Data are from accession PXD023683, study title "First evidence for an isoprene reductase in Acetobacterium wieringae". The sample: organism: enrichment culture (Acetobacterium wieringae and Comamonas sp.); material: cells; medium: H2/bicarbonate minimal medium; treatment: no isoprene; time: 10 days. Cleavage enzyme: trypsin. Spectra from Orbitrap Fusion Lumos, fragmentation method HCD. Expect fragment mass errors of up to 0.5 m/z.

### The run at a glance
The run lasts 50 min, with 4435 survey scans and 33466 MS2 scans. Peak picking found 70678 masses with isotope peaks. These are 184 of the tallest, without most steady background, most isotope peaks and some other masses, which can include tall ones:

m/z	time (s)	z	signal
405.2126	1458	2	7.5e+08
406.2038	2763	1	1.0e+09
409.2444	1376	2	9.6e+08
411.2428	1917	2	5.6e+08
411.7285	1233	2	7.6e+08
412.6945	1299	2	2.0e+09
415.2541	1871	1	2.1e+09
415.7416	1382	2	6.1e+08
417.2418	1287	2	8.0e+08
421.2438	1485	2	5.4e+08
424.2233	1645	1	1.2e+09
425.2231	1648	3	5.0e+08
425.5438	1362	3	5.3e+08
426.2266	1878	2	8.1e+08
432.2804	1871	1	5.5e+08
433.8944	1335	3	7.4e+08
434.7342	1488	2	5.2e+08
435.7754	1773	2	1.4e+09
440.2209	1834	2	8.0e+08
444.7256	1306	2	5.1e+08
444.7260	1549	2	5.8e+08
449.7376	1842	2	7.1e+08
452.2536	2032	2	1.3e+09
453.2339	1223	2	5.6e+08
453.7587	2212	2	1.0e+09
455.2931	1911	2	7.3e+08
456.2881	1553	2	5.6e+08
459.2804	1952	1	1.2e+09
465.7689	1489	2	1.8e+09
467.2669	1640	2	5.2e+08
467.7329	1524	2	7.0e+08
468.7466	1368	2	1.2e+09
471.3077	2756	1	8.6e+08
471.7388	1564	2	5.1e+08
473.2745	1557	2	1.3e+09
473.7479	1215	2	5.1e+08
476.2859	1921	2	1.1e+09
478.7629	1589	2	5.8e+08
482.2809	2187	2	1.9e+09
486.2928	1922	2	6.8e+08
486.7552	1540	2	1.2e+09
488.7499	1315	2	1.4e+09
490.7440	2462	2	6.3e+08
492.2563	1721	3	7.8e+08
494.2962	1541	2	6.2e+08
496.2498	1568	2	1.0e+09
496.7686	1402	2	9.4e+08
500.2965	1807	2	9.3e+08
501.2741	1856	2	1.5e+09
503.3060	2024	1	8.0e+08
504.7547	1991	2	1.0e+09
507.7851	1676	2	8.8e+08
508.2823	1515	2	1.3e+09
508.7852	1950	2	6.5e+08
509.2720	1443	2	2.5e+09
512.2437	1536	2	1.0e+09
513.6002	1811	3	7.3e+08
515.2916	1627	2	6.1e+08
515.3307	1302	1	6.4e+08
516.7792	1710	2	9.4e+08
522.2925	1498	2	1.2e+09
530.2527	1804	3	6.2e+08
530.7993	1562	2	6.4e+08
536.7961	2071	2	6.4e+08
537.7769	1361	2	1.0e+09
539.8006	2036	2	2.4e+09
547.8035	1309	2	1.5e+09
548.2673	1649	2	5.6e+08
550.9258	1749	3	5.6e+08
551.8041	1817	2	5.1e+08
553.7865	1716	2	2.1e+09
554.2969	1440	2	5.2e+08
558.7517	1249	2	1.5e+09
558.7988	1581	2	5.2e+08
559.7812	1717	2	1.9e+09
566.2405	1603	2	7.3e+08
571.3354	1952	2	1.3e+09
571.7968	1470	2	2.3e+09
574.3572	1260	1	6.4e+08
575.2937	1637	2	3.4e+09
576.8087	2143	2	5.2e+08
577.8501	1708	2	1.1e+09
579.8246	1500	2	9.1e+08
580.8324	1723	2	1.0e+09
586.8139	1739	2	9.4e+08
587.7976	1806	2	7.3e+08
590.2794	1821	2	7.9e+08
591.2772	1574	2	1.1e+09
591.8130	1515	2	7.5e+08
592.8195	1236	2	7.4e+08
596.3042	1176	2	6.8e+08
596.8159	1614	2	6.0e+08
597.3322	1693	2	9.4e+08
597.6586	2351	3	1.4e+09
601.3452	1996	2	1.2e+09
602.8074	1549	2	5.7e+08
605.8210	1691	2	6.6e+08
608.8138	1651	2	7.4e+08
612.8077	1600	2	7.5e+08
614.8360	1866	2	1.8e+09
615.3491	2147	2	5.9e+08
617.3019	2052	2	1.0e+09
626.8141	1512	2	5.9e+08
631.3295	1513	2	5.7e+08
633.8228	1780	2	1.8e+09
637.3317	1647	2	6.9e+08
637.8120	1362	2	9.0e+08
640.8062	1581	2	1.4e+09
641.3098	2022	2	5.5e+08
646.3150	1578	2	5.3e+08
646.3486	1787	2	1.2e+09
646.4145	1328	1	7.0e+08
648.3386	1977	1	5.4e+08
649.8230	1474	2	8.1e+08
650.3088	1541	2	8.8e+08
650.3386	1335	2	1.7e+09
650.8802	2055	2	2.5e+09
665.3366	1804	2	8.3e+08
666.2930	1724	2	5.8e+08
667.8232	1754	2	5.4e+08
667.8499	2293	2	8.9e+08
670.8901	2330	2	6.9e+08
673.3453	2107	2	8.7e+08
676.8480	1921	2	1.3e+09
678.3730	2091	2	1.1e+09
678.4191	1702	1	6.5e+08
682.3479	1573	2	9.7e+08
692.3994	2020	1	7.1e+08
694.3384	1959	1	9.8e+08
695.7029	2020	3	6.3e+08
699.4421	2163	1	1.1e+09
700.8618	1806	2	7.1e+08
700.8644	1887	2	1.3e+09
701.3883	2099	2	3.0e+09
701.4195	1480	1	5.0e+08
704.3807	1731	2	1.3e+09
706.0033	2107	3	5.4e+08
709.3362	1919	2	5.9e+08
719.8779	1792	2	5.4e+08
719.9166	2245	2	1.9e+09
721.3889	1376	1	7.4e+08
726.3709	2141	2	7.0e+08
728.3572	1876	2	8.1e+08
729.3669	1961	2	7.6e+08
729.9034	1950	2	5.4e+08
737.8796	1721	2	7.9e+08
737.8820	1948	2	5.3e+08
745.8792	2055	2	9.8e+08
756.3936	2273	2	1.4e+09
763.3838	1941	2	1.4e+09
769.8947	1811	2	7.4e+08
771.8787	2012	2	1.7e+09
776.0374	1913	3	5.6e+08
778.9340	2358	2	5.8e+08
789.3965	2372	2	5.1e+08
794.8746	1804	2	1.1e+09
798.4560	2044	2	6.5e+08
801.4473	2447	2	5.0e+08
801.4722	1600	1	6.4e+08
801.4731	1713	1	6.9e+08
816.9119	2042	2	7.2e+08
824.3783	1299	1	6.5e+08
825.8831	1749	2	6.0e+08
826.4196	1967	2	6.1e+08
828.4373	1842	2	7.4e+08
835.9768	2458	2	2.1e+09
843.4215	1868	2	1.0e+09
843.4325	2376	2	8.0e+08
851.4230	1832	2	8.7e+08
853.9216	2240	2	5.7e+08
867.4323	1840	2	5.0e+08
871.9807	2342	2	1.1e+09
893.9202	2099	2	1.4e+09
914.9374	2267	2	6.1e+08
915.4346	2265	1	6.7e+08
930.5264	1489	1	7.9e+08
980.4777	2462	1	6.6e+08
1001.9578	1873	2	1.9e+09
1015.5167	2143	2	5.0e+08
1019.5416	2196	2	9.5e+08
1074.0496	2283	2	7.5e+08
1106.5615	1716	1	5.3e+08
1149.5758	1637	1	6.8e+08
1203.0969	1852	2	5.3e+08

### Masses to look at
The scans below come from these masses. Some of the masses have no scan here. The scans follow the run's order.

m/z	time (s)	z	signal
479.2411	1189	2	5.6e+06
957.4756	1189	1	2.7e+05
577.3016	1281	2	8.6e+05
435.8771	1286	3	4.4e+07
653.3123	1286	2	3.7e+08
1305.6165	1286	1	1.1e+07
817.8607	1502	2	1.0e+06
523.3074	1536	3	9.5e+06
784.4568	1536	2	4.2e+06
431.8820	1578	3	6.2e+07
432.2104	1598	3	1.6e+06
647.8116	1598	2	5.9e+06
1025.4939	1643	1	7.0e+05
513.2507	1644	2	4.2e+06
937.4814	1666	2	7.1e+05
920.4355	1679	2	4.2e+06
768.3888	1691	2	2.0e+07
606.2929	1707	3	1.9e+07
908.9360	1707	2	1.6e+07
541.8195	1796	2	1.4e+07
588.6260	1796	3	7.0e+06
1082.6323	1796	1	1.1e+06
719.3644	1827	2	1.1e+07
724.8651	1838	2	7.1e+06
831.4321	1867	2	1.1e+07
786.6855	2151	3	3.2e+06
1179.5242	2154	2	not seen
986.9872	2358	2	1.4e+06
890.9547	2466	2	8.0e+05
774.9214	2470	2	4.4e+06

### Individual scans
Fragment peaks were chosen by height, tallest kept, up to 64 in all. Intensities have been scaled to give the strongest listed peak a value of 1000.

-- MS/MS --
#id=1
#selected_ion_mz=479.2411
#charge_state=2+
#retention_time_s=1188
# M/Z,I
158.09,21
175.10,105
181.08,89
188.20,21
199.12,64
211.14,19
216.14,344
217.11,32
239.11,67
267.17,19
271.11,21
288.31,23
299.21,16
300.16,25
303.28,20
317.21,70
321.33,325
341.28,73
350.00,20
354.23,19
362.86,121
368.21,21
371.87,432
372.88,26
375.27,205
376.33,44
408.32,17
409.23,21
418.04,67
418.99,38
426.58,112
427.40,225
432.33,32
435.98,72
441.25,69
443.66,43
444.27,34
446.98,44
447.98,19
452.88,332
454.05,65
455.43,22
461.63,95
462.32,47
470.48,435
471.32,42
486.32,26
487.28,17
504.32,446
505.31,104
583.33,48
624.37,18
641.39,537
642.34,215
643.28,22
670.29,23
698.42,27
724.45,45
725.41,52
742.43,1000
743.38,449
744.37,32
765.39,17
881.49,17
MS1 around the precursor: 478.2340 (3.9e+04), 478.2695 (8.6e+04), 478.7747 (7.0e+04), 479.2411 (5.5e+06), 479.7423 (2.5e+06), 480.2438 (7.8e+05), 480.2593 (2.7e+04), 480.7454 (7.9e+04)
Annotated peaks: 175.10: y1 +R, 288.31: y2 +L, 375.27: y3 +S, 504.32: y4 +E, 641.39: y5 +H, 321.33: y5++, 742.43: y6 +T, 371.87: y6++, 216.14: b2 +SQ, 317.21: b3 +T, 583.33: b5 +HE, 670.29: b6 +S, 158.09: y1-NH3, 486.32: y4-H2O, 724.45: y6-H2O, 725.41: y6-NH3, 362.86: y6-H2O++, 199.12: b2-NH3, 299.21: b3-H2O, 300.16: b3-NH3, 765.39: b7-H2O, 188.20: a2, 470.48: precursor-H2O++, 376.33: y3 M+1, 505.31: y4 M+1, 642.34: y5 M+1, 743.38: y6 M+1
Best hit: SQTHESLR
Match probability: 0.99
Other possibilities: -

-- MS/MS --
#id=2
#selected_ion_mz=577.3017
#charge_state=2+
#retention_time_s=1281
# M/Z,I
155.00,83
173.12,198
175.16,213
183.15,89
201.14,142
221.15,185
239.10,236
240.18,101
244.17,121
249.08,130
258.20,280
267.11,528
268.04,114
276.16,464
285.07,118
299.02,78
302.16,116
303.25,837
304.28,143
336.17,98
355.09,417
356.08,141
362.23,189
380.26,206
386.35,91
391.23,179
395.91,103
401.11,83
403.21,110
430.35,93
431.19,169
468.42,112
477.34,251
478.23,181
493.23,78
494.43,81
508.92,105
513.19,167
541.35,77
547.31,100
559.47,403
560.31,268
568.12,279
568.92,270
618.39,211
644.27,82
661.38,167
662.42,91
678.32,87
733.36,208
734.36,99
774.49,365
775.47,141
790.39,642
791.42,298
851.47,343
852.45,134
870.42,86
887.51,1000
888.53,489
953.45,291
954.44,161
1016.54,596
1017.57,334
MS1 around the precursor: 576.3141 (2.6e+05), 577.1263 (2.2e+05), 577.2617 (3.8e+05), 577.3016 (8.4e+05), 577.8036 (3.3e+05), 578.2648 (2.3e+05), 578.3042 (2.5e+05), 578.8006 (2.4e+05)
Annotated peaks: 175.16: y1 +R, 303.25: y2 +K, 547.31: y4 +ED, 661.38: y5 +N, 774.49: y6 +L, 887.51: y7 +I, 1016.54: y8 +E, 508.92: y8++, 267.11: b2 +HE, 380.26: b3 +I, 493.23: b4 +L, 851.47: b7 +NED, 249.08: b2-H2O, 362.23: b3-H2O, 239.10: a2, 662.42: y5 M+1, 775.47: y6 M+1, 852.45: b7 M+1, 888.53: y7 M+1, 1017.57: y8 M+1
Best hit: HEILNEDKR
Match probability: 0.99
Other possibilities: -

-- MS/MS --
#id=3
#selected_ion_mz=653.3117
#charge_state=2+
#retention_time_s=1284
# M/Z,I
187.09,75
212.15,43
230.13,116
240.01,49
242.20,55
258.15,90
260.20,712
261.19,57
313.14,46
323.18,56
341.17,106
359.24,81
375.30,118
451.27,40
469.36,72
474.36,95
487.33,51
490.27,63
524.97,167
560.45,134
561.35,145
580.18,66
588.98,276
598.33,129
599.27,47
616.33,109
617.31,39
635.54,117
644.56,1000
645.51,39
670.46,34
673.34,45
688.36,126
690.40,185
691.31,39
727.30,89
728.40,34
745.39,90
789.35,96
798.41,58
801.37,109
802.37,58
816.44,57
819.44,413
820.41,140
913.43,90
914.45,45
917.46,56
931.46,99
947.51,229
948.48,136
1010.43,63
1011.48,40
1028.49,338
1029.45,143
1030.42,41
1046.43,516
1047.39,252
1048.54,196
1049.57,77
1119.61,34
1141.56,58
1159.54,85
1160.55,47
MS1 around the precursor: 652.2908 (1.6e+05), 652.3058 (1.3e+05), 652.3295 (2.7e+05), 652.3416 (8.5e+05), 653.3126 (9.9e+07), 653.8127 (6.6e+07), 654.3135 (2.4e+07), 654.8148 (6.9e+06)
Annotated peaks: 260.20: y2 +IK, 375.30: y3 +D, 490.27: y4 +D, 561.35: y5 +A, 690.40: y6 +E, 819.44: y7 +E, 947.51: y8 +K, 474.36: y8++, 1048.54: y9 +T, 524.97: y9++, 1119.61: y10 +A, 560.45: y10++, 588.98: y11++ +G, 187.09: b2 +EG, 258.15: b3 +A, 359.24: b4 +T, 487.33: b5 +K, 616.33: b6 +E, 745.39: b7 +E, 816.44: b8 +A, 931.46: b9 +D, 1046.43: b10 +D, 1159.54: b11 +I, 242.20: y2-H2O, 673.34: y6-NH3, 801.37: y7-H2O, 240.01: b3-H2O, 341.17: b4-H2O, 469.36: b5-H2O, 598.33: b6-H2O, 727.30: b7-H2O, 798.41: b8-H2O, 913.43: b9-H2O, 1028.49: b10-H2O, 1141.56: b11-H2O, 230.13: a3, 644.56: precursor-H2O++, 617.31: b6 M+1, 691.31: y6 M+1, 820.41: y7 M+1, 948.48: y8 M+1, 1047.39: b10 M+1, 1049.57: y9 M+1, 1160.55: b11 M+1
Best hit: EGATKEEADDIK
Match probability: 0.99
Other possibilities: -

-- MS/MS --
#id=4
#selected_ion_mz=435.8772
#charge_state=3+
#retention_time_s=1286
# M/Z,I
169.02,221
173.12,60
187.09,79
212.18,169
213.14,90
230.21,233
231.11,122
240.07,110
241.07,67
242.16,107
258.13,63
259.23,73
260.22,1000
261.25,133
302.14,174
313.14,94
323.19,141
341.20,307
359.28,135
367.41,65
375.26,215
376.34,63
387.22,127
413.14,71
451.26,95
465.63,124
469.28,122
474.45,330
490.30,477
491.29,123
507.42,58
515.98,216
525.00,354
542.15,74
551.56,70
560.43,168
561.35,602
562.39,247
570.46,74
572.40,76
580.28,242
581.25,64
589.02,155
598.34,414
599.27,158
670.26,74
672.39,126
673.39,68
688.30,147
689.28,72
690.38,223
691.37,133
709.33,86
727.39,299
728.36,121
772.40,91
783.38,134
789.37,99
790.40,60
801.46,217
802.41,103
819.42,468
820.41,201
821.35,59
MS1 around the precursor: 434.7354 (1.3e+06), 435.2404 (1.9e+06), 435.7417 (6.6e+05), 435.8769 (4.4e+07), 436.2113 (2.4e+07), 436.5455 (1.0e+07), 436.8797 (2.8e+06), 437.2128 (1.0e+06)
Same neutral mass as scan 3, at another charge and at about the same time. Recurring here: scan 3's y4, y5, y6, y7, y8++, y9++, y10++ and y11++.
Annotated peaks: 260.22: y2 +IK, 375.26: y3 +D, 490.30: y4 +D, 561.35: y5 +A, 690.38: y6 +E, 819.42: y7 +E, 474.45: y8++ +K, 525.00: y9++ +T, 560.43: y10++ +A, 589.02: y11++ +G, 187.09: b2 +EG, 258.13: b3 +A, 359.28: b4 +T, 672.39: y6-H2O, 341.20: b4-H2O, 469.28: b5-H2O, 598.34: b6-H2O, 727.39: b7-H2O, 230.21: a3, 376.34: y3 M+1, 491.29: y4 M+1, 562.39: y5 M+1, 599.27: b6-H2O M+1, 728.36: b7-H2O M+1, 820.41: y7 M+1
Best hit: EGATKEEADDIK
Match probability: 0.99
Other possibilities: -

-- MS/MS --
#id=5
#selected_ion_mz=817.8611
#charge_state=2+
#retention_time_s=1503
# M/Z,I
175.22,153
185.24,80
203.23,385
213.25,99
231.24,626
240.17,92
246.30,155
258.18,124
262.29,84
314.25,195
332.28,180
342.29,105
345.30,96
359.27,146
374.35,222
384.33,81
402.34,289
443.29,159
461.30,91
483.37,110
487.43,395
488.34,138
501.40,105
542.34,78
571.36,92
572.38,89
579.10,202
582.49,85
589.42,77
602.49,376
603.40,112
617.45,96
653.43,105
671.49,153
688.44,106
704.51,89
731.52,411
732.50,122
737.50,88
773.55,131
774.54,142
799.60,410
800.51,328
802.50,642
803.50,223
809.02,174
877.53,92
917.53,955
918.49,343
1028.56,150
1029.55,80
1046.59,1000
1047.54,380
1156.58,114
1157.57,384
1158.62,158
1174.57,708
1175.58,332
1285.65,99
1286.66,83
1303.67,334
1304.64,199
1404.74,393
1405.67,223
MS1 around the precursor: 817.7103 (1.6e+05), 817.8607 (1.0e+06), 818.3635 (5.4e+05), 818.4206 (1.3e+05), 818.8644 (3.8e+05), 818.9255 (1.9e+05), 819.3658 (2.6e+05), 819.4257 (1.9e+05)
Annotated peaks: 175.22: y1 +R, 246.30: y2 +A, 374.35: y3 +Q, 487.43: y4 +L, 602.49: y5 +D, 731.52: y6 +E, 802.50: y7 +A, 917.53: y8 +D, 1046.59: y9 +E, 1174.57: y10 +Q, 1303.67: y11 +E, 1404.74: y12 +T, 231.24: b2 +TE, 332.28: b3 +T, 461.30: b4 +E, 589.42: b5 +Q, 1028.56: y9-H2O, 1157.57: y10-NH3, 1285.65: y11-H2O, 213.25: b2-H2O, 314.25: b3-H2O, 443.29: b4-H2O, 571.36: b5-H2O, 203.23: a2, 809.02: precursor-H2O++, 488.34: y4 M+1, 603.40: y5 M+1, 732.50: y6 M+1, 803.50: y7 M+1, 918.49: y8 M+1, 1047.54: y9 M+1, 1158.62: y10-NH3 M+1, 1175.58: y10 M+1, 1304.64: y11 M+1, 1405.67: y12 M+1
Best hit: TETEQEDAEDLQAR
Match probability: 0.99
Other possibilities: -

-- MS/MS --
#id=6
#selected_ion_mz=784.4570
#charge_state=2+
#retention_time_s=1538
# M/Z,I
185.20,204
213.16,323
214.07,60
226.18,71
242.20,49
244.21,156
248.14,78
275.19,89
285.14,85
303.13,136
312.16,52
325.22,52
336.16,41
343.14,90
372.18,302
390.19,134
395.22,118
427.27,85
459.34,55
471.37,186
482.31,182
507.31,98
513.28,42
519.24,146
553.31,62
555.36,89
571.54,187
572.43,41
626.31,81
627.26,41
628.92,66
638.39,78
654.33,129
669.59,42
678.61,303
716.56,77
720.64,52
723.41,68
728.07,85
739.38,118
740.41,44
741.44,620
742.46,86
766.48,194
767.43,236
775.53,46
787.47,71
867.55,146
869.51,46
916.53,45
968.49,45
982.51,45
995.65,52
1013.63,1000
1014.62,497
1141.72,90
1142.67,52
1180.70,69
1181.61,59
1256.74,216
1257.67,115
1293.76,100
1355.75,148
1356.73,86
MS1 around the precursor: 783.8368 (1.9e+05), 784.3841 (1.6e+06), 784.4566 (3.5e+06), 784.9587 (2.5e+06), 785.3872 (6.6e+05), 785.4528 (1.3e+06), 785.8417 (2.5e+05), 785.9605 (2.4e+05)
Annotated peaks: 275.19: y2 +KK, 459.34: y4 +AL, 716.56: y7 +GAE, 787.47: y8 +A, 916.53: y9 +E, 1013.63: y10 +P, 507.31: y10++, 1141.72: y11 +K, 571.54: y11++, 1256.74: y12 +D, 628.92: y12++, 1355.75: y13 +V, 678.61: y13++, 728.07: y14++ +V, 213.16: b2 +IV, 312.16: b3 +V, 427.27: b4 +D, 555.36: b5 +K, 1180.70: b12, 1293.76: b13 +L, 995.65: y10-H2O, 185.20: a2, 775.53: precursor-H2O++, 1014.62: y10 M+1, 1142.67: y11 M+1, 1181.61: b12 M+1, 1257.67: y12 M+1, 1356.73: y13 M+1
Best hit: IVVDKPEAGAEALKK
Match probability: 0.99
Other possibilities: -

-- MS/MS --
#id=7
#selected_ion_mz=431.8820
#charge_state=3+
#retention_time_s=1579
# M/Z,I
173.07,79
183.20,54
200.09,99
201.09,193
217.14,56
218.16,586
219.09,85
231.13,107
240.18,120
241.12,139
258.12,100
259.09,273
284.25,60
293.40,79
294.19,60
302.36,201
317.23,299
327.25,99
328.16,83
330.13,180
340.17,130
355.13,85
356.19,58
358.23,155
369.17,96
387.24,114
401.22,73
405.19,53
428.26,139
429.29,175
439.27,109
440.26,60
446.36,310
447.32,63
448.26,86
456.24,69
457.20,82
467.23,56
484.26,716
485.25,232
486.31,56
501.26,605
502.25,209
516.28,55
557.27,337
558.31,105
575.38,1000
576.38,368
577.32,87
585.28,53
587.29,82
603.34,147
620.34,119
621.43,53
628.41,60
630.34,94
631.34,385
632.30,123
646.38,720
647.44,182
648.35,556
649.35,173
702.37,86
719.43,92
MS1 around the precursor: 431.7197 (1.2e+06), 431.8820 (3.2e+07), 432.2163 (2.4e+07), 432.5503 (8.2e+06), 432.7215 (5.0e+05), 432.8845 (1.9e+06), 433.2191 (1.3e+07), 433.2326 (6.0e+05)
Annotated peaks: 218.16: y2 +AK, 317.23: y3 +V, 446.36: y4 +E, 575.38: y5 +E, 646.38: y6 +A, 258.12: b2 +KE, 387.24: b3 +E, 501.26: b4 +N, 648.35: b5 +F, 719.43: b6 +A, 428.26: y4-H2O, 429.29: y4-NH3, 240.18: b2-H2O, 241.12: b2-NH3, 369.17: b3-H2O, 484.26: b4-NH3, 630.34: b5-H2O, 447.32: y4 M+1, 485.25: b4-NH3 M+1, 502.25: b4 M+1, 576.38: y5 M+1, 647.44: y6 M+1, 649.35: b5 M+1
Best hit: KEENFAEEVAK
Match probability: 0.99
Other possibilities: -

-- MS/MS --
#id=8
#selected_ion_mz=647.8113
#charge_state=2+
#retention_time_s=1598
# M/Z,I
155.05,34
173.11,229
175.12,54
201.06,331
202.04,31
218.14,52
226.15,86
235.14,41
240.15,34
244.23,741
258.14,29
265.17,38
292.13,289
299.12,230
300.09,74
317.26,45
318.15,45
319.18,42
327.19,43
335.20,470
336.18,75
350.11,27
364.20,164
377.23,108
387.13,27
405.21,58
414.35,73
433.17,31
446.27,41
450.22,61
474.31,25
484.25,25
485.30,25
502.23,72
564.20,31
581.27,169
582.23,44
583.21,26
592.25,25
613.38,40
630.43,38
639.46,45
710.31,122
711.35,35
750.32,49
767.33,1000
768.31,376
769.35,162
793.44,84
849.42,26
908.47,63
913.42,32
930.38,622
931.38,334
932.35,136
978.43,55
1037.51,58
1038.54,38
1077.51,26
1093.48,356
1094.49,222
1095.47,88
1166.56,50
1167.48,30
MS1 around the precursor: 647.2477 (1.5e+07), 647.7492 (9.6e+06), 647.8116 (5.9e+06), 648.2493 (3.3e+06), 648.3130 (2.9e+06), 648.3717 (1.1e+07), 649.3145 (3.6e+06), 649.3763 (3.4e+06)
Against scan 7, this peptide measures about 0.98 Da heavier. The peaks in common include that scan's b2, b3, y2, y3 and y4.
Annotated peaks: 218.14: y2 +AK, 317.26: y3 +V, 446.27: y4 +E, 793.44: y7 +FAE, 908.47: y8 +N[Deamidated], 1037.51: y9 +E, 1166.56: y10 +E, 258.14: b2 +KE, 387.13: b3 +E, 502.23: b4 +N[Deamidated], 849.42: b7 +FAE, 978.43: b8 +E, 1077.51: b9 +V, 201.06: y2-NH3, 299.12: y3-H2O, 240.15: b2-H2O, 484.25: b4-H2O, 485.30: b4-NH3, 474.31: a4, 1038.54: y9 M+1, 1167.48: y10 M+1
Best hit: KEEN[Deamidated]FAEEVAK
Match probability: 0.90
Other possibilities: -

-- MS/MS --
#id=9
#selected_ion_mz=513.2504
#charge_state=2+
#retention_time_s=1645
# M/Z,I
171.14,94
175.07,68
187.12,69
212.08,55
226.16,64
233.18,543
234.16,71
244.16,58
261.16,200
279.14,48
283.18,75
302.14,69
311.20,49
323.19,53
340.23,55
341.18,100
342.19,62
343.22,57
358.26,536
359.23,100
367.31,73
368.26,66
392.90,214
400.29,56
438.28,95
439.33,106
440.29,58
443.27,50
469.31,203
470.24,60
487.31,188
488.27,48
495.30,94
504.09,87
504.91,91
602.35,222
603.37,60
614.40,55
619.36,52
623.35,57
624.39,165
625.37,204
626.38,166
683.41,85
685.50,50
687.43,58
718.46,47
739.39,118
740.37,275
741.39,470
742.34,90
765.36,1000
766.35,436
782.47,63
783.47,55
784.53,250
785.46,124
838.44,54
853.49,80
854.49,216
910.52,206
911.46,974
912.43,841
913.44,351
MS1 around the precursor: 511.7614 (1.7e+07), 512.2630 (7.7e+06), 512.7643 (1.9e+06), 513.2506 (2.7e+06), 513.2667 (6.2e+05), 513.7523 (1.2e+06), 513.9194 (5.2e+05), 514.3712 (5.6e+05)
Annotated peaks: 358.26: y3 +PNK, 487.31: y4 +E, 602.35: y5 +D, 765.36: y6 +Y, 912.43: y7 +F, 340.23: y3-H2O, 341.18: y3-NH3, 469.31: y4-H2O, 233.18: a2, 261.16: y2 or b2, 504.09: precursor-H2O++, 359.23: y3 M+1, 488.27: y4 M+1, 603.37: y5 M+1, 766.35: y6 M+1, 913.44: y7 M+1
Best hit: IFYDEPNK
Match probability: 0.99
Other possibilities: -

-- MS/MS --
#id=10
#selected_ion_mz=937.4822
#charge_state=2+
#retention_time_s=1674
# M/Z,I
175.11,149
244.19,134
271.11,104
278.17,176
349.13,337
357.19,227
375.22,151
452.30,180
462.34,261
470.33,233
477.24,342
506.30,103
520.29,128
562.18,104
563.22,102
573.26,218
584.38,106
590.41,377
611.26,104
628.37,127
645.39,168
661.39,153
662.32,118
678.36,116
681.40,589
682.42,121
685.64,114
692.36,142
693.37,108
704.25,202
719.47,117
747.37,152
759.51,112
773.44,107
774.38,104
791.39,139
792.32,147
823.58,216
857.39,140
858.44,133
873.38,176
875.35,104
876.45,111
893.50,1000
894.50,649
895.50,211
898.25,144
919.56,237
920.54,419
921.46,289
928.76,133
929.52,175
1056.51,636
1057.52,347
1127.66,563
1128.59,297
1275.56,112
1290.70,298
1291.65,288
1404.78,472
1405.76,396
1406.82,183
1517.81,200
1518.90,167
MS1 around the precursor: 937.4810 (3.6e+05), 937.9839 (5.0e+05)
Annotated peaks: 175.11: y1 +R, 681.40: y6, 893.50: y8 +PD, 1056.51: y9 +Y, 1127.66: y10 +A, 1290.70: y11 +Y, 1404.78: y12 +N, 1517.81: y13 +L, 759.51: y13++, 823.58: y14++ +K, 357.19: b3 +IDK, 470.33: b4 +L, 584.38: b5 +N, 747.37: b6 +Y, 876.45: y8-NH3, 452.30: b4-H2O, 719.47: a6, 928.76: precursor-H2O++, 682.42: y6 M+1, 894.50: y8 M+1, 1057.52: y9 M+1, 1128.59: y10 M+1, 1291.65: y11 M+1, 1405.76: y12 M+1, 1518.90: y13 M+1
Best hit: IDKLNYAYPDGHQAIR
Match probability: 0.99
Other possibilities: -

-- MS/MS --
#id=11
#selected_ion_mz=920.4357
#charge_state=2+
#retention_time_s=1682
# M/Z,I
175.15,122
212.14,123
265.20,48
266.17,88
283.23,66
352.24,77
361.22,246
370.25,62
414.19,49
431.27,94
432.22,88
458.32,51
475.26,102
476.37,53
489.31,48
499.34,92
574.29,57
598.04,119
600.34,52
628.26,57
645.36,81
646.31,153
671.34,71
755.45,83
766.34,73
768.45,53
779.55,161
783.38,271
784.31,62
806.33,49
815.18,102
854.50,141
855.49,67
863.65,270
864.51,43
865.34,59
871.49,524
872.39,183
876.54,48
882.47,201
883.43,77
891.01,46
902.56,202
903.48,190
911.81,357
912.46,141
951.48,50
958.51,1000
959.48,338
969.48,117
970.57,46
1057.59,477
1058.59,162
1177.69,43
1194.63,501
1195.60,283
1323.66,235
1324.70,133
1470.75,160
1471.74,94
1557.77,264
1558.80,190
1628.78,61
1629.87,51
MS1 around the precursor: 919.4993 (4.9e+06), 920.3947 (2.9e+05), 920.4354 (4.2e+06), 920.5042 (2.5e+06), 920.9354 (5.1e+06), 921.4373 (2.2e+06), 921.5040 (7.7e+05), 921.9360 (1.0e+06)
Annotated peaks: 175.15: y1 +R, 475.26: y4 +GNE, 574.29: y5 +V, 645.36: y6 +A, 871.49: y8 +PE, 958.51: y9 +S, 1057.59: y10 +V, 1194.63: y11 +H, 598.04: y11++, 1323.66: y12 +E, 1470.75: y13 +F, 1557.77: y14 +S, 779.55: y14++, 1628.78: y15 +A, 815.18: y15++, 863.65: y16++ +P, 212.14: b2 +NP, 283.23: b3 +A, 370.25: b4 +S, 646.31: b6 +FE, 783.38: b7 +H, 882.47: b8 +V, 969.48: b9 +S, 1195.60: b11 +PE, 458.32: y4-NH3, 265.20: b3-H2O, 266.17: b3-NH3, 352.24: b4-H2O, 499.34: b5-H2O, 766.34: b7-NH3, 865.34: b8-NH3, 951.48: b9-H2O, 489.31: a5, 755.45: a7, 911.81: precursor-H2O++, 784.31: b7 M+1, 872.39: y8 M+1, 883.43: b8 M+1, 959.48: y9 M+1, 970.57: b9 M+1, 1058.59: y10 M+1, 1324.70: y12 M+1, 1471.74: y13 M+1, 1558.80: y14 M+1, 1629.87: y15 M+1
Best hit: NPASFEHVSPEAVGNER
Match probability: 0.99
Other possibilities: -

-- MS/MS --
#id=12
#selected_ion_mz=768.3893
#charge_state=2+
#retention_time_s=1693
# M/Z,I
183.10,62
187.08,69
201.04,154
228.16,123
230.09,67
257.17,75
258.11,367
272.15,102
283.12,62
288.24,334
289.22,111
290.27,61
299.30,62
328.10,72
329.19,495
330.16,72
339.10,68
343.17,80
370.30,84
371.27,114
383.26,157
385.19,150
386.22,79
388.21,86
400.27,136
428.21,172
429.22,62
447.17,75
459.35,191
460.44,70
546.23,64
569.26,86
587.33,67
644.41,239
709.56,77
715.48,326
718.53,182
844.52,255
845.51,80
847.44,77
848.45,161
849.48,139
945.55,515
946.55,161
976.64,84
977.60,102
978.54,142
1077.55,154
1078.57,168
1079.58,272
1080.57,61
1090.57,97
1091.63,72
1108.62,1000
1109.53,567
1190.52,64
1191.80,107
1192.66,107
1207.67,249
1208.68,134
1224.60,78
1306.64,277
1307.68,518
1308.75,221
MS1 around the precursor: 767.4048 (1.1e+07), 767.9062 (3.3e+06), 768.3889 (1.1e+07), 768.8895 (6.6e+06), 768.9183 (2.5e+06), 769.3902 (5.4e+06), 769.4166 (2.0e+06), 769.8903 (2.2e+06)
Annotated peaks: 388.21: y3 +QIK, 459.35: y4 +A, 587.33: y5 +Q, 644.41: y6 +G, 715.48: y7 +A, 844.52: y8 +E, 945.55: y9 +T, 1108.62: y10 +Y, 1207.67: y11 +V, 258.11: b3 +GAE, 329.19: b4 +A, 428.21: b5 +V, 1077.55: b11, 370.30: y3-H2O, 371.27: y3-NH3, 1090.57: y10-H2O, 230.09: a3, 400.27: a5, 429.22: b5 M+1, 460.44: y4 M+1, 845.51: y8 M+1, 946.55: y9 M+1, 1109.53: y10 M+1, 1208.68: y11 M+1
Best hit: GAEAVYTEAGQAQIK
Match probability: 0.99
Other possibilities: -

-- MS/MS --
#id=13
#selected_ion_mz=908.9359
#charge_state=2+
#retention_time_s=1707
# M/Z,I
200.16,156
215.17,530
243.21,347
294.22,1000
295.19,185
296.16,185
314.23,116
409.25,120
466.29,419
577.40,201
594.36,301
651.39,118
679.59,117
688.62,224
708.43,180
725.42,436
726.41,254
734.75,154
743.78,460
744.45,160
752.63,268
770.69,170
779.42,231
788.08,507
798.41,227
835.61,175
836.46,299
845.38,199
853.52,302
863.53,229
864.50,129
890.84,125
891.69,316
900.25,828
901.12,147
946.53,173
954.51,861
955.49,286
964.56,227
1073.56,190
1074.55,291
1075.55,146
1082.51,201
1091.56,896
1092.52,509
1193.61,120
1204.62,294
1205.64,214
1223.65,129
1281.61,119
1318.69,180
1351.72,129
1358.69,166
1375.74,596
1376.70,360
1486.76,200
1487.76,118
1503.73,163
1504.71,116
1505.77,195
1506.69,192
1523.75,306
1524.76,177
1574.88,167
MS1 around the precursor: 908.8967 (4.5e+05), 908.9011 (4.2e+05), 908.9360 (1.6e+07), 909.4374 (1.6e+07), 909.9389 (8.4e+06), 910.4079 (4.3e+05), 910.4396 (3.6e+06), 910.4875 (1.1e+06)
Annotated peaks: 294.22: y2 +FK, 409.25: y3 +D, 466.29: y4 +G, 594.36: y5 +Q, 725.42: y6 +M, 853.52: y7 +Q, 954.51: y8 +T, 1091.56: y9 +H, 1204.62: y10 +L, 1318.69: y11 +N, 1375.74: y12 +G, 688.62: y12++, 1503.73: y13 +Q, 752.63: y13++, 1574.88: y14 +A, 788.08: y14++, 243.21: b2 +EL, 314.23: b3 +A, 726.41: b7, 863.53: b8 +H, 964.56: b9 +T, 1223.65: b11 +QM, 1351.72: b12 +Q, 1523.75: b14 +GD, 577.40: y5-NH3, 836.46: y7-NH3, 1073.56: y9-H2O, 1358.69: y12-NH3, 1486.76: y13-NH3, 296.16: b3-H2O, 708.43: b7-H2O, 946.53: b9-H2O, 1505.77: b14-H2O, 215.17: a2, 1074.55: y9-NH3 or b10-H2O, 900.25: precursor-H2O++, 864.50: b8 M+1, 955.49: y8 M+1, 1376.70: y12 M+1, 1487.76: y13-NH3 M+1, 1504.71: y13 M+1, 1524.76: b14 M+1
Best hit: ELAQGNLHTQMQGDFK
Match probability: 0.99
Other possibilities: -

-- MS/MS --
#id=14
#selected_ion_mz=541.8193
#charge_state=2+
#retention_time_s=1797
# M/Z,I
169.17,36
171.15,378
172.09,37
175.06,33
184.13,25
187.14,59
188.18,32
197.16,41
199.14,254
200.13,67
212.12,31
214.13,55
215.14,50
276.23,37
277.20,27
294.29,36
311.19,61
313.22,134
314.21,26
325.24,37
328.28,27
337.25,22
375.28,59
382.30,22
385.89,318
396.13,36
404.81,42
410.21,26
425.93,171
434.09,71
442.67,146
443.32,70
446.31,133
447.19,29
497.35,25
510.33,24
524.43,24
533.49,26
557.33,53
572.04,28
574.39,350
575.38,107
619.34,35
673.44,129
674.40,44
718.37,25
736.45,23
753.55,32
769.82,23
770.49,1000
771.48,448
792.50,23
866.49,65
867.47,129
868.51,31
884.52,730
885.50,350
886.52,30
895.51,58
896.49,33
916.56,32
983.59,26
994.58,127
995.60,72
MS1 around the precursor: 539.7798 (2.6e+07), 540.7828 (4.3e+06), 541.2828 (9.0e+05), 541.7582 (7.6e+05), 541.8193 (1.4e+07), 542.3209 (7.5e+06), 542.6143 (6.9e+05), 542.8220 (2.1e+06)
Annotated peaks: 175.06: y1 +R, 276.23: y2 +T, 375.28: y3 +V, 446.31: y4 +A, 574.39: y5 +Q, 673.44: y6 +V, 337.25: y6++, 770.49: y7 +P, 385.89: y7++, 884.52: y8 +N, 442.67: y8++, 983.59: y9 +V, 199.14: b2 +VV, 313.22: b3 +N, 410.21: b4 +P, 557.33: y5-NH3, 753.55: y7-NH3, 866.49: y8-H2O, 867.47: y8-NH3, 619.34: b6-H2O, 171.15: a2, 382.30: a4, 447.19: y4 M+1, 575.38: y5 M+1, 674.40: y6 M+1, 771.48: y7 M+1, 868.51: y8-NH3 M+1, 885.50: y8 M+1
Best hit: VVNPVQAVTR
Match probability: 0.99
Other possibilities: -

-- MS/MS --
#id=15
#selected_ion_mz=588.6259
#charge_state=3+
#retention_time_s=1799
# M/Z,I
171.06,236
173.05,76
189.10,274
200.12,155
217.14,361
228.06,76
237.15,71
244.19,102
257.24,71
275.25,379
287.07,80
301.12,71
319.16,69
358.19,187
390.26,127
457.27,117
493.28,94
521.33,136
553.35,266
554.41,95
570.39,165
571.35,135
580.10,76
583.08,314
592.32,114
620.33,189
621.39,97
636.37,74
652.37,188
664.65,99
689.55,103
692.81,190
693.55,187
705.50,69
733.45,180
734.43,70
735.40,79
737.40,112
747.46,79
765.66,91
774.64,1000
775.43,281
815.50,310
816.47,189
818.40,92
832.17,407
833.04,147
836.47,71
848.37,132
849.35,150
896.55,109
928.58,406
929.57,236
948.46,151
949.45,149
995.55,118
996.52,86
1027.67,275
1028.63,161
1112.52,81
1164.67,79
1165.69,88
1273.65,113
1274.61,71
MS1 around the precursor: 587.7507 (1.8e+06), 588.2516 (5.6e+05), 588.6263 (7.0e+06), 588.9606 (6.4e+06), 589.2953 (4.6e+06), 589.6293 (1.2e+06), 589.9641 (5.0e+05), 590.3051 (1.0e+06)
Annotated peaks: 275.25: y2 +KK, 390.26: y3 +D, 553.35: y4 +Y, 652.37: y5 +V, 815.50: y6 +Y, 928.58: y7 +I, 1027.67: y8 +V, 1164.67: y9 +H, 664.65: y10++ +Y, 692.81: y11++ +G, 774.64: y12++ +Y, 832.17: y13++ +D, 217.14: b2 +TD, 737.40: b6, 836.47: b7 +V, 1112.52: b9 +IY, 257.24: y2-H2O, 765.66: y12-H2O++, 818.40: b7-H2O, 189.10: a2, 554.41: y4 M+1, 816.47: y6 M+1, 929.57: y7 M+1, 1028.63: y8 M+1
Best hit: TDYGYHVIYVYDKK
Match probability: 0.99
Other possibilities: -

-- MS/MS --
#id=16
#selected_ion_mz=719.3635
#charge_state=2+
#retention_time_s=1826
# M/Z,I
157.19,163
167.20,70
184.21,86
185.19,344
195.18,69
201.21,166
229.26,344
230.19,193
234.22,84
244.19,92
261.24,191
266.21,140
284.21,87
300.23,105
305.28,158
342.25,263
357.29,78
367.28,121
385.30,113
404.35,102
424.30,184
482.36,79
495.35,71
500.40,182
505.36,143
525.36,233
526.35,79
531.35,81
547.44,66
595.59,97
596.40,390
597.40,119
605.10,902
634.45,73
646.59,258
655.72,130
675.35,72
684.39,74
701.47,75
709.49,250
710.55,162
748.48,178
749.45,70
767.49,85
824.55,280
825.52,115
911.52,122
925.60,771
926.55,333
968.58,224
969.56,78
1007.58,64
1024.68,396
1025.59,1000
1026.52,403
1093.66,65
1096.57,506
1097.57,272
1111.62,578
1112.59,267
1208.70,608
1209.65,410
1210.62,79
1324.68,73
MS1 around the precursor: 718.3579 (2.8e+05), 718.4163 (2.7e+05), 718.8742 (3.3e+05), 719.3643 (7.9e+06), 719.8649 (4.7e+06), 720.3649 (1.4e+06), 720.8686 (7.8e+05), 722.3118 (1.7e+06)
Annotated peaks: 234.22: y2 +SK, 305.28: y3 +A, 404.35: y4 +V, 505.36: y5 +T, 634.45: y6 +E, 748.48: y7 +N, 911.52: y8 +Y, 968.58: y9 +G, 1025.59: y10 +G, 1096.57: y11 +A, 1209.65: y12 +L, 1324.68: y13 +D, 229.26: b2 +LD, 342.25: b3 +L, 1007.58: y10-H2O, 596.40: y12-H2O++, 201.21: a2, 385.30: a4, 749.45: y7 M+1, 969.56: y9 M+1, 1026.52: y10 M+1, 1097.57: y11 M+1, 1210.62: y12 M+1
Best hit: LDLAGGYNETVASK
Match probability: 0.99
Other possibilities: -

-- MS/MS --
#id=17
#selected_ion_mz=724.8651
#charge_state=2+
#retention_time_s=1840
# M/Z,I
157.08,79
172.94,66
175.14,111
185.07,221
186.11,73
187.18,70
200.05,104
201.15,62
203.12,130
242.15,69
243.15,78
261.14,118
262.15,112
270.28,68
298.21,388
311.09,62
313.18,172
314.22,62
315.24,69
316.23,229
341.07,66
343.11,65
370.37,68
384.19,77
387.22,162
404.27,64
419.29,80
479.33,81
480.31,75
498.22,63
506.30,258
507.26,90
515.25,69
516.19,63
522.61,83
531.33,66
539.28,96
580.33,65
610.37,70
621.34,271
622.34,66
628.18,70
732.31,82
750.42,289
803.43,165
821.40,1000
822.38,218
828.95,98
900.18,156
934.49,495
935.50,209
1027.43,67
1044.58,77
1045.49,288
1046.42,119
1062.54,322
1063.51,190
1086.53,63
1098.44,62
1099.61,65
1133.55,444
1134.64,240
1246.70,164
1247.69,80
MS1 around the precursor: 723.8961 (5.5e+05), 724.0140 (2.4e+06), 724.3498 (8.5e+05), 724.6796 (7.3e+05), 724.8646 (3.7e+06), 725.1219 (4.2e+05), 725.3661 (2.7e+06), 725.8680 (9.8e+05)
Annotated peaks: 261.14: y2 +NK, 419.29: y4 +GT, 506.30: y5 +S, 621.34: y6 +D, 750.42: y7 +E, 821.40: y8 +A, 934.49: y9 +I, 1062.54: y10 +Q, 1133.55: y11 +A, 1246.70: y12 +L, 203.12: b2 +TT, 316.23: b3 +L, 387.22: b4 +A, 515.25: b5 +Q, 243.15: y2-H2O, 732.31: y7-H2O, 803.43: y8-H2O, 1044.58: y10-H2O, 1045.49: y10-NH3, 185.07: b2-H2O, 298.21: b3-H2O, 498.22: b5-NH3, 610.37: b6-H2O, 175.14: a2, 507.26: y5 M+1, 622.34: y6 M+1, 822.38: y8 M+1, 935.50: y9 M+1, 1046.42: y10-NH3 M+1, 1063.51: y10 M+1, 1134.64: y11 M+1, 1247.69: y12 M+1
Best hit: TTLAQIAEDSGTNK
Match probability: 0.99
Other possibilities: -

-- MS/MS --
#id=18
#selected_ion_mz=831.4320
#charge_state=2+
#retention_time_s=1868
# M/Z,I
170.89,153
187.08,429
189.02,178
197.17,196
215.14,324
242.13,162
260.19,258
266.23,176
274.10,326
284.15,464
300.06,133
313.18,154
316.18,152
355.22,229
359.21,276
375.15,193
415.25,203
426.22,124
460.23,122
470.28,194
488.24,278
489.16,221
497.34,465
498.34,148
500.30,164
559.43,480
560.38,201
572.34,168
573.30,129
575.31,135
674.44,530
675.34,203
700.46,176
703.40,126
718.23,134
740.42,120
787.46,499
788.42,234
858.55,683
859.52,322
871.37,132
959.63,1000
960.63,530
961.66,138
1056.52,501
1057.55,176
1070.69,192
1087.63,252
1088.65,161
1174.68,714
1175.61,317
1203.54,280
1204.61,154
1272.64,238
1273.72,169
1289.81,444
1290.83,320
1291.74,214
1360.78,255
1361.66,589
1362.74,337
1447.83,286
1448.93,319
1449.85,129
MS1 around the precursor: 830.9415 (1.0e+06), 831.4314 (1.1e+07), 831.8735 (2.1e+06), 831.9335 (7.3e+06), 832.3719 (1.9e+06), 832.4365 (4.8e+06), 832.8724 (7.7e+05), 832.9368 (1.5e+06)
Annotated peaks: 260.19: y2 +IK, 359.21: y3 +V, 559.43: y5 +AE, 674.44: y6 +D, 787.46: y7 +I, 858.55: y8 +A, 959.63: y9 +T, 1087.63: y10 +Q, 1174.68: y11 +S, 1289.81: y12 +D, 1360.78: y13 +A, 1447.83: y14 +S, 215.14: b2 +LT, 575.31: b6, 703.40: b7 +Q, 242.13: y2-H2O, 1070.69: y10-NH3, 1272.64: y12-NH3, 197.17: b2-H2O, 284.15: b3-H2O, 355.22: b4-H2O, 470.28: b5-H2O, 187.08: a2, 274.10: a3, 460.23: a5, 488.24: b5 or y4, 560.38: y5 M+1, 788.42: y7 M+1, 859.52: y8 M+1, 960.63: y9 M+1, 1088.65: y10 M+1, 1175.61: y11 M+1, 1273.72: y12-NH3 M+1, 1290.83: y12 M+1, 1448.93: y14 M+1
Best hit: LTSADSQTAIDAEVIK
Match probability: 0.99
Other possibilities: -

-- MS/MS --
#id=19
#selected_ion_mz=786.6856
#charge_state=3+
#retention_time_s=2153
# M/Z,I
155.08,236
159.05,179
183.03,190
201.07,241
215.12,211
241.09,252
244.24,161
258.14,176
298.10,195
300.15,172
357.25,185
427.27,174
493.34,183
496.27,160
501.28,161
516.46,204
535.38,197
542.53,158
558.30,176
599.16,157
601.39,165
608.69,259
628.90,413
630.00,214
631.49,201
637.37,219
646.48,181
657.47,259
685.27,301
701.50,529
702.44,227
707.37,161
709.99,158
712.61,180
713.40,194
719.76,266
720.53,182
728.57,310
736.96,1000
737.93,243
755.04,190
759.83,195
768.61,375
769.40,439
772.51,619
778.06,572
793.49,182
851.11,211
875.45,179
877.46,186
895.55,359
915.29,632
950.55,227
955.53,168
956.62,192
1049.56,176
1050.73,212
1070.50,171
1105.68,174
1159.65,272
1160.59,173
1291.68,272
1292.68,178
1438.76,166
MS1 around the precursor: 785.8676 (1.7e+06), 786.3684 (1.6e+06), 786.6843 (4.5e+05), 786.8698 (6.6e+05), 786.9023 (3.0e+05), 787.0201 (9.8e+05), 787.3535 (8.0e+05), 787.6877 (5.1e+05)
Annotated peaks: 516.46: y4, 631.49: y5 +D, 875.45: y7 +MI, 1105.68: y9 +DD, 1291.68: y11 +GE, 646.48: y11++, 1438.76: y12 +F, 719.76: y12++, 793.49: y13++ +F, 851.11: y14++ +D, 915.29: y16++ +GA, 950.55: y17++ +A, 201.07: b2 +EA, 258.14: y2-NH3, 183.03: b2-H2O, 1292.68: y11 M+1
Best hit: EAEEAGADFFGEDDMIDKIQK
Match probability: 0.99
Other possibilities: -

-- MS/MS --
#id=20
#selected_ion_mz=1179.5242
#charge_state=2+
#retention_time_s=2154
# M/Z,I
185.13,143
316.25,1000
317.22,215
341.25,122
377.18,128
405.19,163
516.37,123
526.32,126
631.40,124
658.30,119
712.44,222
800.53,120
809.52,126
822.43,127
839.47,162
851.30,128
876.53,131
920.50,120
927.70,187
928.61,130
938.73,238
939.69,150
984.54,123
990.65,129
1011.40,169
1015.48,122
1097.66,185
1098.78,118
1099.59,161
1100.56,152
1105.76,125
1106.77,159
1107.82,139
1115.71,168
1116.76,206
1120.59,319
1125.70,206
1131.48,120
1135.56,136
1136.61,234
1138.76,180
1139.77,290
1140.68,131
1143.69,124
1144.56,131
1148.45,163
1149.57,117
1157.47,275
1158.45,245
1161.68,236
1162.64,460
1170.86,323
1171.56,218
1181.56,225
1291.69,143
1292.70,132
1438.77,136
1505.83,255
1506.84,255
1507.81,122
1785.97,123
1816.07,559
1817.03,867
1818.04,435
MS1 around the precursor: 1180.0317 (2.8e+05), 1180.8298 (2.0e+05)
The same neutral mass as scan 19, at another charge and at about the same time. Shared peaks include that scan's y4, y5, y11 and y12.
Annotated peaks: 516.37: y4, 631.40: y5 +D, 990.65: y8 +DMI, 1291.69: y11 +GED, 1438.77: y12 +F, 658.30: b7, 920.50: b9 +DF, 1170.86: precursor-H2O++, 1292.70: y11 M+1
Best hit: EAEEAGADFFGEDDMIDKIQK
Match probability: 0.90
Other possibilities: -

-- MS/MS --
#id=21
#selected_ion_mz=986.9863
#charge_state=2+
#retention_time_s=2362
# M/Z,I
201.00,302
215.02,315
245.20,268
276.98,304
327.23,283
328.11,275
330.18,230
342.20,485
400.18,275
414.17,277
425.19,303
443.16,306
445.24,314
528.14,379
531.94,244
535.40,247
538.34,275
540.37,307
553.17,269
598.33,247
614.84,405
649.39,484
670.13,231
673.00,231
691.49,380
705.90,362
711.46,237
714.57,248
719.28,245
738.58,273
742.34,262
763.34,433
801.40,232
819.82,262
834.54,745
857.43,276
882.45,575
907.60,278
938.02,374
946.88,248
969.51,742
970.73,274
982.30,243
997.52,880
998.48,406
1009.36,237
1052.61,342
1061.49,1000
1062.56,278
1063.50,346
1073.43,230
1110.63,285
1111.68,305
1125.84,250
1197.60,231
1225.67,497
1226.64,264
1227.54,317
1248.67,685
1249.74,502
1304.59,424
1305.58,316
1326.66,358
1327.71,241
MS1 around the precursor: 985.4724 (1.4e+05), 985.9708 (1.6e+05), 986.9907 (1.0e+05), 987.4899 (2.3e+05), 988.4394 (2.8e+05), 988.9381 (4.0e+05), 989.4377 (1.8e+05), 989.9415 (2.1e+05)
Annotated peaks: 763.34: y6, 834.54: y7 +A, 997.52: y8 +Y, 1110.63: y9 +I, 1225.67: y10 +D, 1326.66: y11 +T, 998.48: y8 M+1, 1226.64: y10 M+1, 1327.71: y11 M+1
Best hit: FESGLITDIYAPNFETR
Match probability: 0.90
Other possibilities: -

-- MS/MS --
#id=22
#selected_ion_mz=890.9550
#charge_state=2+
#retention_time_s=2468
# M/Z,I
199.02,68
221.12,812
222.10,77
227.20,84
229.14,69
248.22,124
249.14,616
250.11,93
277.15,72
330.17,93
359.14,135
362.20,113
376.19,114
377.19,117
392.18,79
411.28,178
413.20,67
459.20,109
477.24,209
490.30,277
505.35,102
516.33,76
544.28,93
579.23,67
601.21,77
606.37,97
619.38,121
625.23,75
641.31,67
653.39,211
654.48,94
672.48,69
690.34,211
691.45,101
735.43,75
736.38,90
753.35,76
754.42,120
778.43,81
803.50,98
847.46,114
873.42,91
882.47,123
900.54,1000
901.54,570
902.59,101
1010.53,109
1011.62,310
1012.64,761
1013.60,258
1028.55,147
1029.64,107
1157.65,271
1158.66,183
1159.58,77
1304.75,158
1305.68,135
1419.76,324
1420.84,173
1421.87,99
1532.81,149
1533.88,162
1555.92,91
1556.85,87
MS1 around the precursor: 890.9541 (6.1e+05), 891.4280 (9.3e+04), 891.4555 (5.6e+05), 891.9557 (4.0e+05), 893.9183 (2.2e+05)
Annotated peaks: 248.22: y2 +TK, 377.19: y3 +E, 490.30: y4 +L, 619.38: y5 +E, 690.34: y6 +A, 803.50: y7 +I, 900.54: y8 +P, 1028.55: y9 +Q, 1157.65: y10 +E, 579.23: y10++, 1304.75: y11 +F, 1419.76: y12 +D, 1532.81: y13 +L, 249.14: b2 +TF, 362.20: b3 +L, 477.24: b4 +D, 753.35: b6 +FE, 1533.88: b13, 359.14: y3-H2O, 601.21: y5-H2O, 672.48: y6-H2O, 1010.53: y9-H2O, 1011.62: y9-NH3, 459.20: b4-H2O, 606.37: b5-H2O, 735.43: b6-H2O, 736.38: b6-NH3, 221.12: a2, 691.45: y6 M+1, 901.54: y8 M+1, 1029.64: y9 M+1, 1158.66: y10 M+1, 1305.68: y11 M+1, 1420.84: y12 M+1
Best hit: TFLDFEQPIAELETK
Match probability: 0.99
Other possibilities: -

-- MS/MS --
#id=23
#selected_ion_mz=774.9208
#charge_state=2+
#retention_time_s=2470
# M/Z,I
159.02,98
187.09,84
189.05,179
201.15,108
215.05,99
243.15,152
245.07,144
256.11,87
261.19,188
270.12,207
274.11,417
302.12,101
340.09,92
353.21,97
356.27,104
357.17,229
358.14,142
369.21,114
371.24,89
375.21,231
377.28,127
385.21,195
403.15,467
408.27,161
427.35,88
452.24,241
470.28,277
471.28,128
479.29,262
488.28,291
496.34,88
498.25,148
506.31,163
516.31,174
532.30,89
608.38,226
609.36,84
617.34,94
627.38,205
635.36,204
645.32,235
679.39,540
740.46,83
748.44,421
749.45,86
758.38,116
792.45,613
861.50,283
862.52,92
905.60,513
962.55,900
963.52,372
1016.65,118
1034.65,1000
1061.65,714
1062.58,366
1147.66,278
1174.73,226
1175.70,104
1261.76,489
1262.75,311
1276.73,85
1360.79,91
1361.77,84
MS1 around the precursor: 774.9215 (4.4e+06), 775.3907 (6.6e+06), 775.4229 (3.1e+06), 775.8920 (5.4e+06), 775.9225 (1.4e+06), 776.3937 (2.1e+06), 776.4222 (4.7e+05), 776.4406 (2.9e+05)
Annotated peaks: 377.28: y3 +TEK, 506.31: y4 +E, 635.36: y5 +E, 748.44: y6 +L, 861.50: y7 +I, 962.55: y8 +T, 1061.65: y9 +V, 1174.73: y10 +L, 1261.76: y11 +S, 1360.79: y12 +V, 189.05: b2 +TS, 375.21: b4 +VS, 488.28: b5 +L, 617.34: y5-H2O, 270.12: b3-H2O, 357.17: b4-H2O, 470.28: b5-H2O, 749.45: y6 M+1, 862.52: y7 M+1, 963.52: y8 M+1, 1062.58: y9 M+1, 1175.70: y10 M+1, 1262.75: y11 M+1, 1361.77: y12 M+1
Best hit: TSVSLVTILEETEK
Match probability: 0.99
Other possibilities: -

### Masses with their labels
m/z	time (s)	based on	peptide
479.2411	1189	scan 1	SQTHESLR
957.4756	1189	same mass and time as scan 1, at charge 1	SQTHESLR
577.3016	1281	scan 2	HEILNEDKR
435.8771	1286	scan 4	EGATKEEADDIK
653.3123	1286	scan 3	EGATKEEADDIK
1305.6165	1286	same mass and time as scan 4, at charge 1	EGATKEEADDIK
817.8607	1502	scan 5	TETEQEDAEDLQAR
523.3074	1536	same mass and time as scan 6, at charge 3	IVVDKPEAGAEALKK
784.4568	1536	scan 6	IVVDKPEAGAEALKK
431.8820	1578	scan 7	KEENFAEEVAK
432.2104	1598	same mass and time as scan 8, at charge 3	KEEN[Deamidated]FAEEVAK
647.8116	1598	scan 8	KEEN[Deamidated]FAEEVAK
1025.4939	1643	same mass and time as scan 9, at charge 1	IFYDEPNK
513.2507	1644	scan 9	IFYDEPNK
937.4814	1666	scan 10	IDKLNYAYPDGHQAIR
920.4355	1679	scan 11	NPASFEHVSPEAVGNER
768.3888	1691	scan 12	GAEAVYTEAGQAQIK
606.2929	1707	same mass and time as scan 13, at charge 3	ELAQGNLHTQMQGDFK
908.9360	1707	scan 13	ELAQGNLHTQMQGDFK
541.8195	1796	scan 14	VVNPVQAVTR
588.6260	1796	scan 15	TDYGYHVIYVYDKK
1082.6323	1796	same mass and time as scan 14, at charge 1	VVNPVQAVTR
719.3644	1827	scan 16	LDLAGGYNETVASK
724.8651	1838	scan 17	TTLAQIAEDSGTNK
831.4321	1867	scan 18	LTSADSQTAIDAEVIK
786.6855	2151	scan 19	EAEEAGADFFGEDDMIDKIQK
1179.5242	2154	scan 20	EAEEAGADFFGEDDMIDKIQK
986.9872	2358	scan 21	FESGLITDIYAPNFETR
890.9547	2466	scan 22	TFLDFEQPIAELETK
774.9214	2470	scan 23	TSVSLVTILEETEK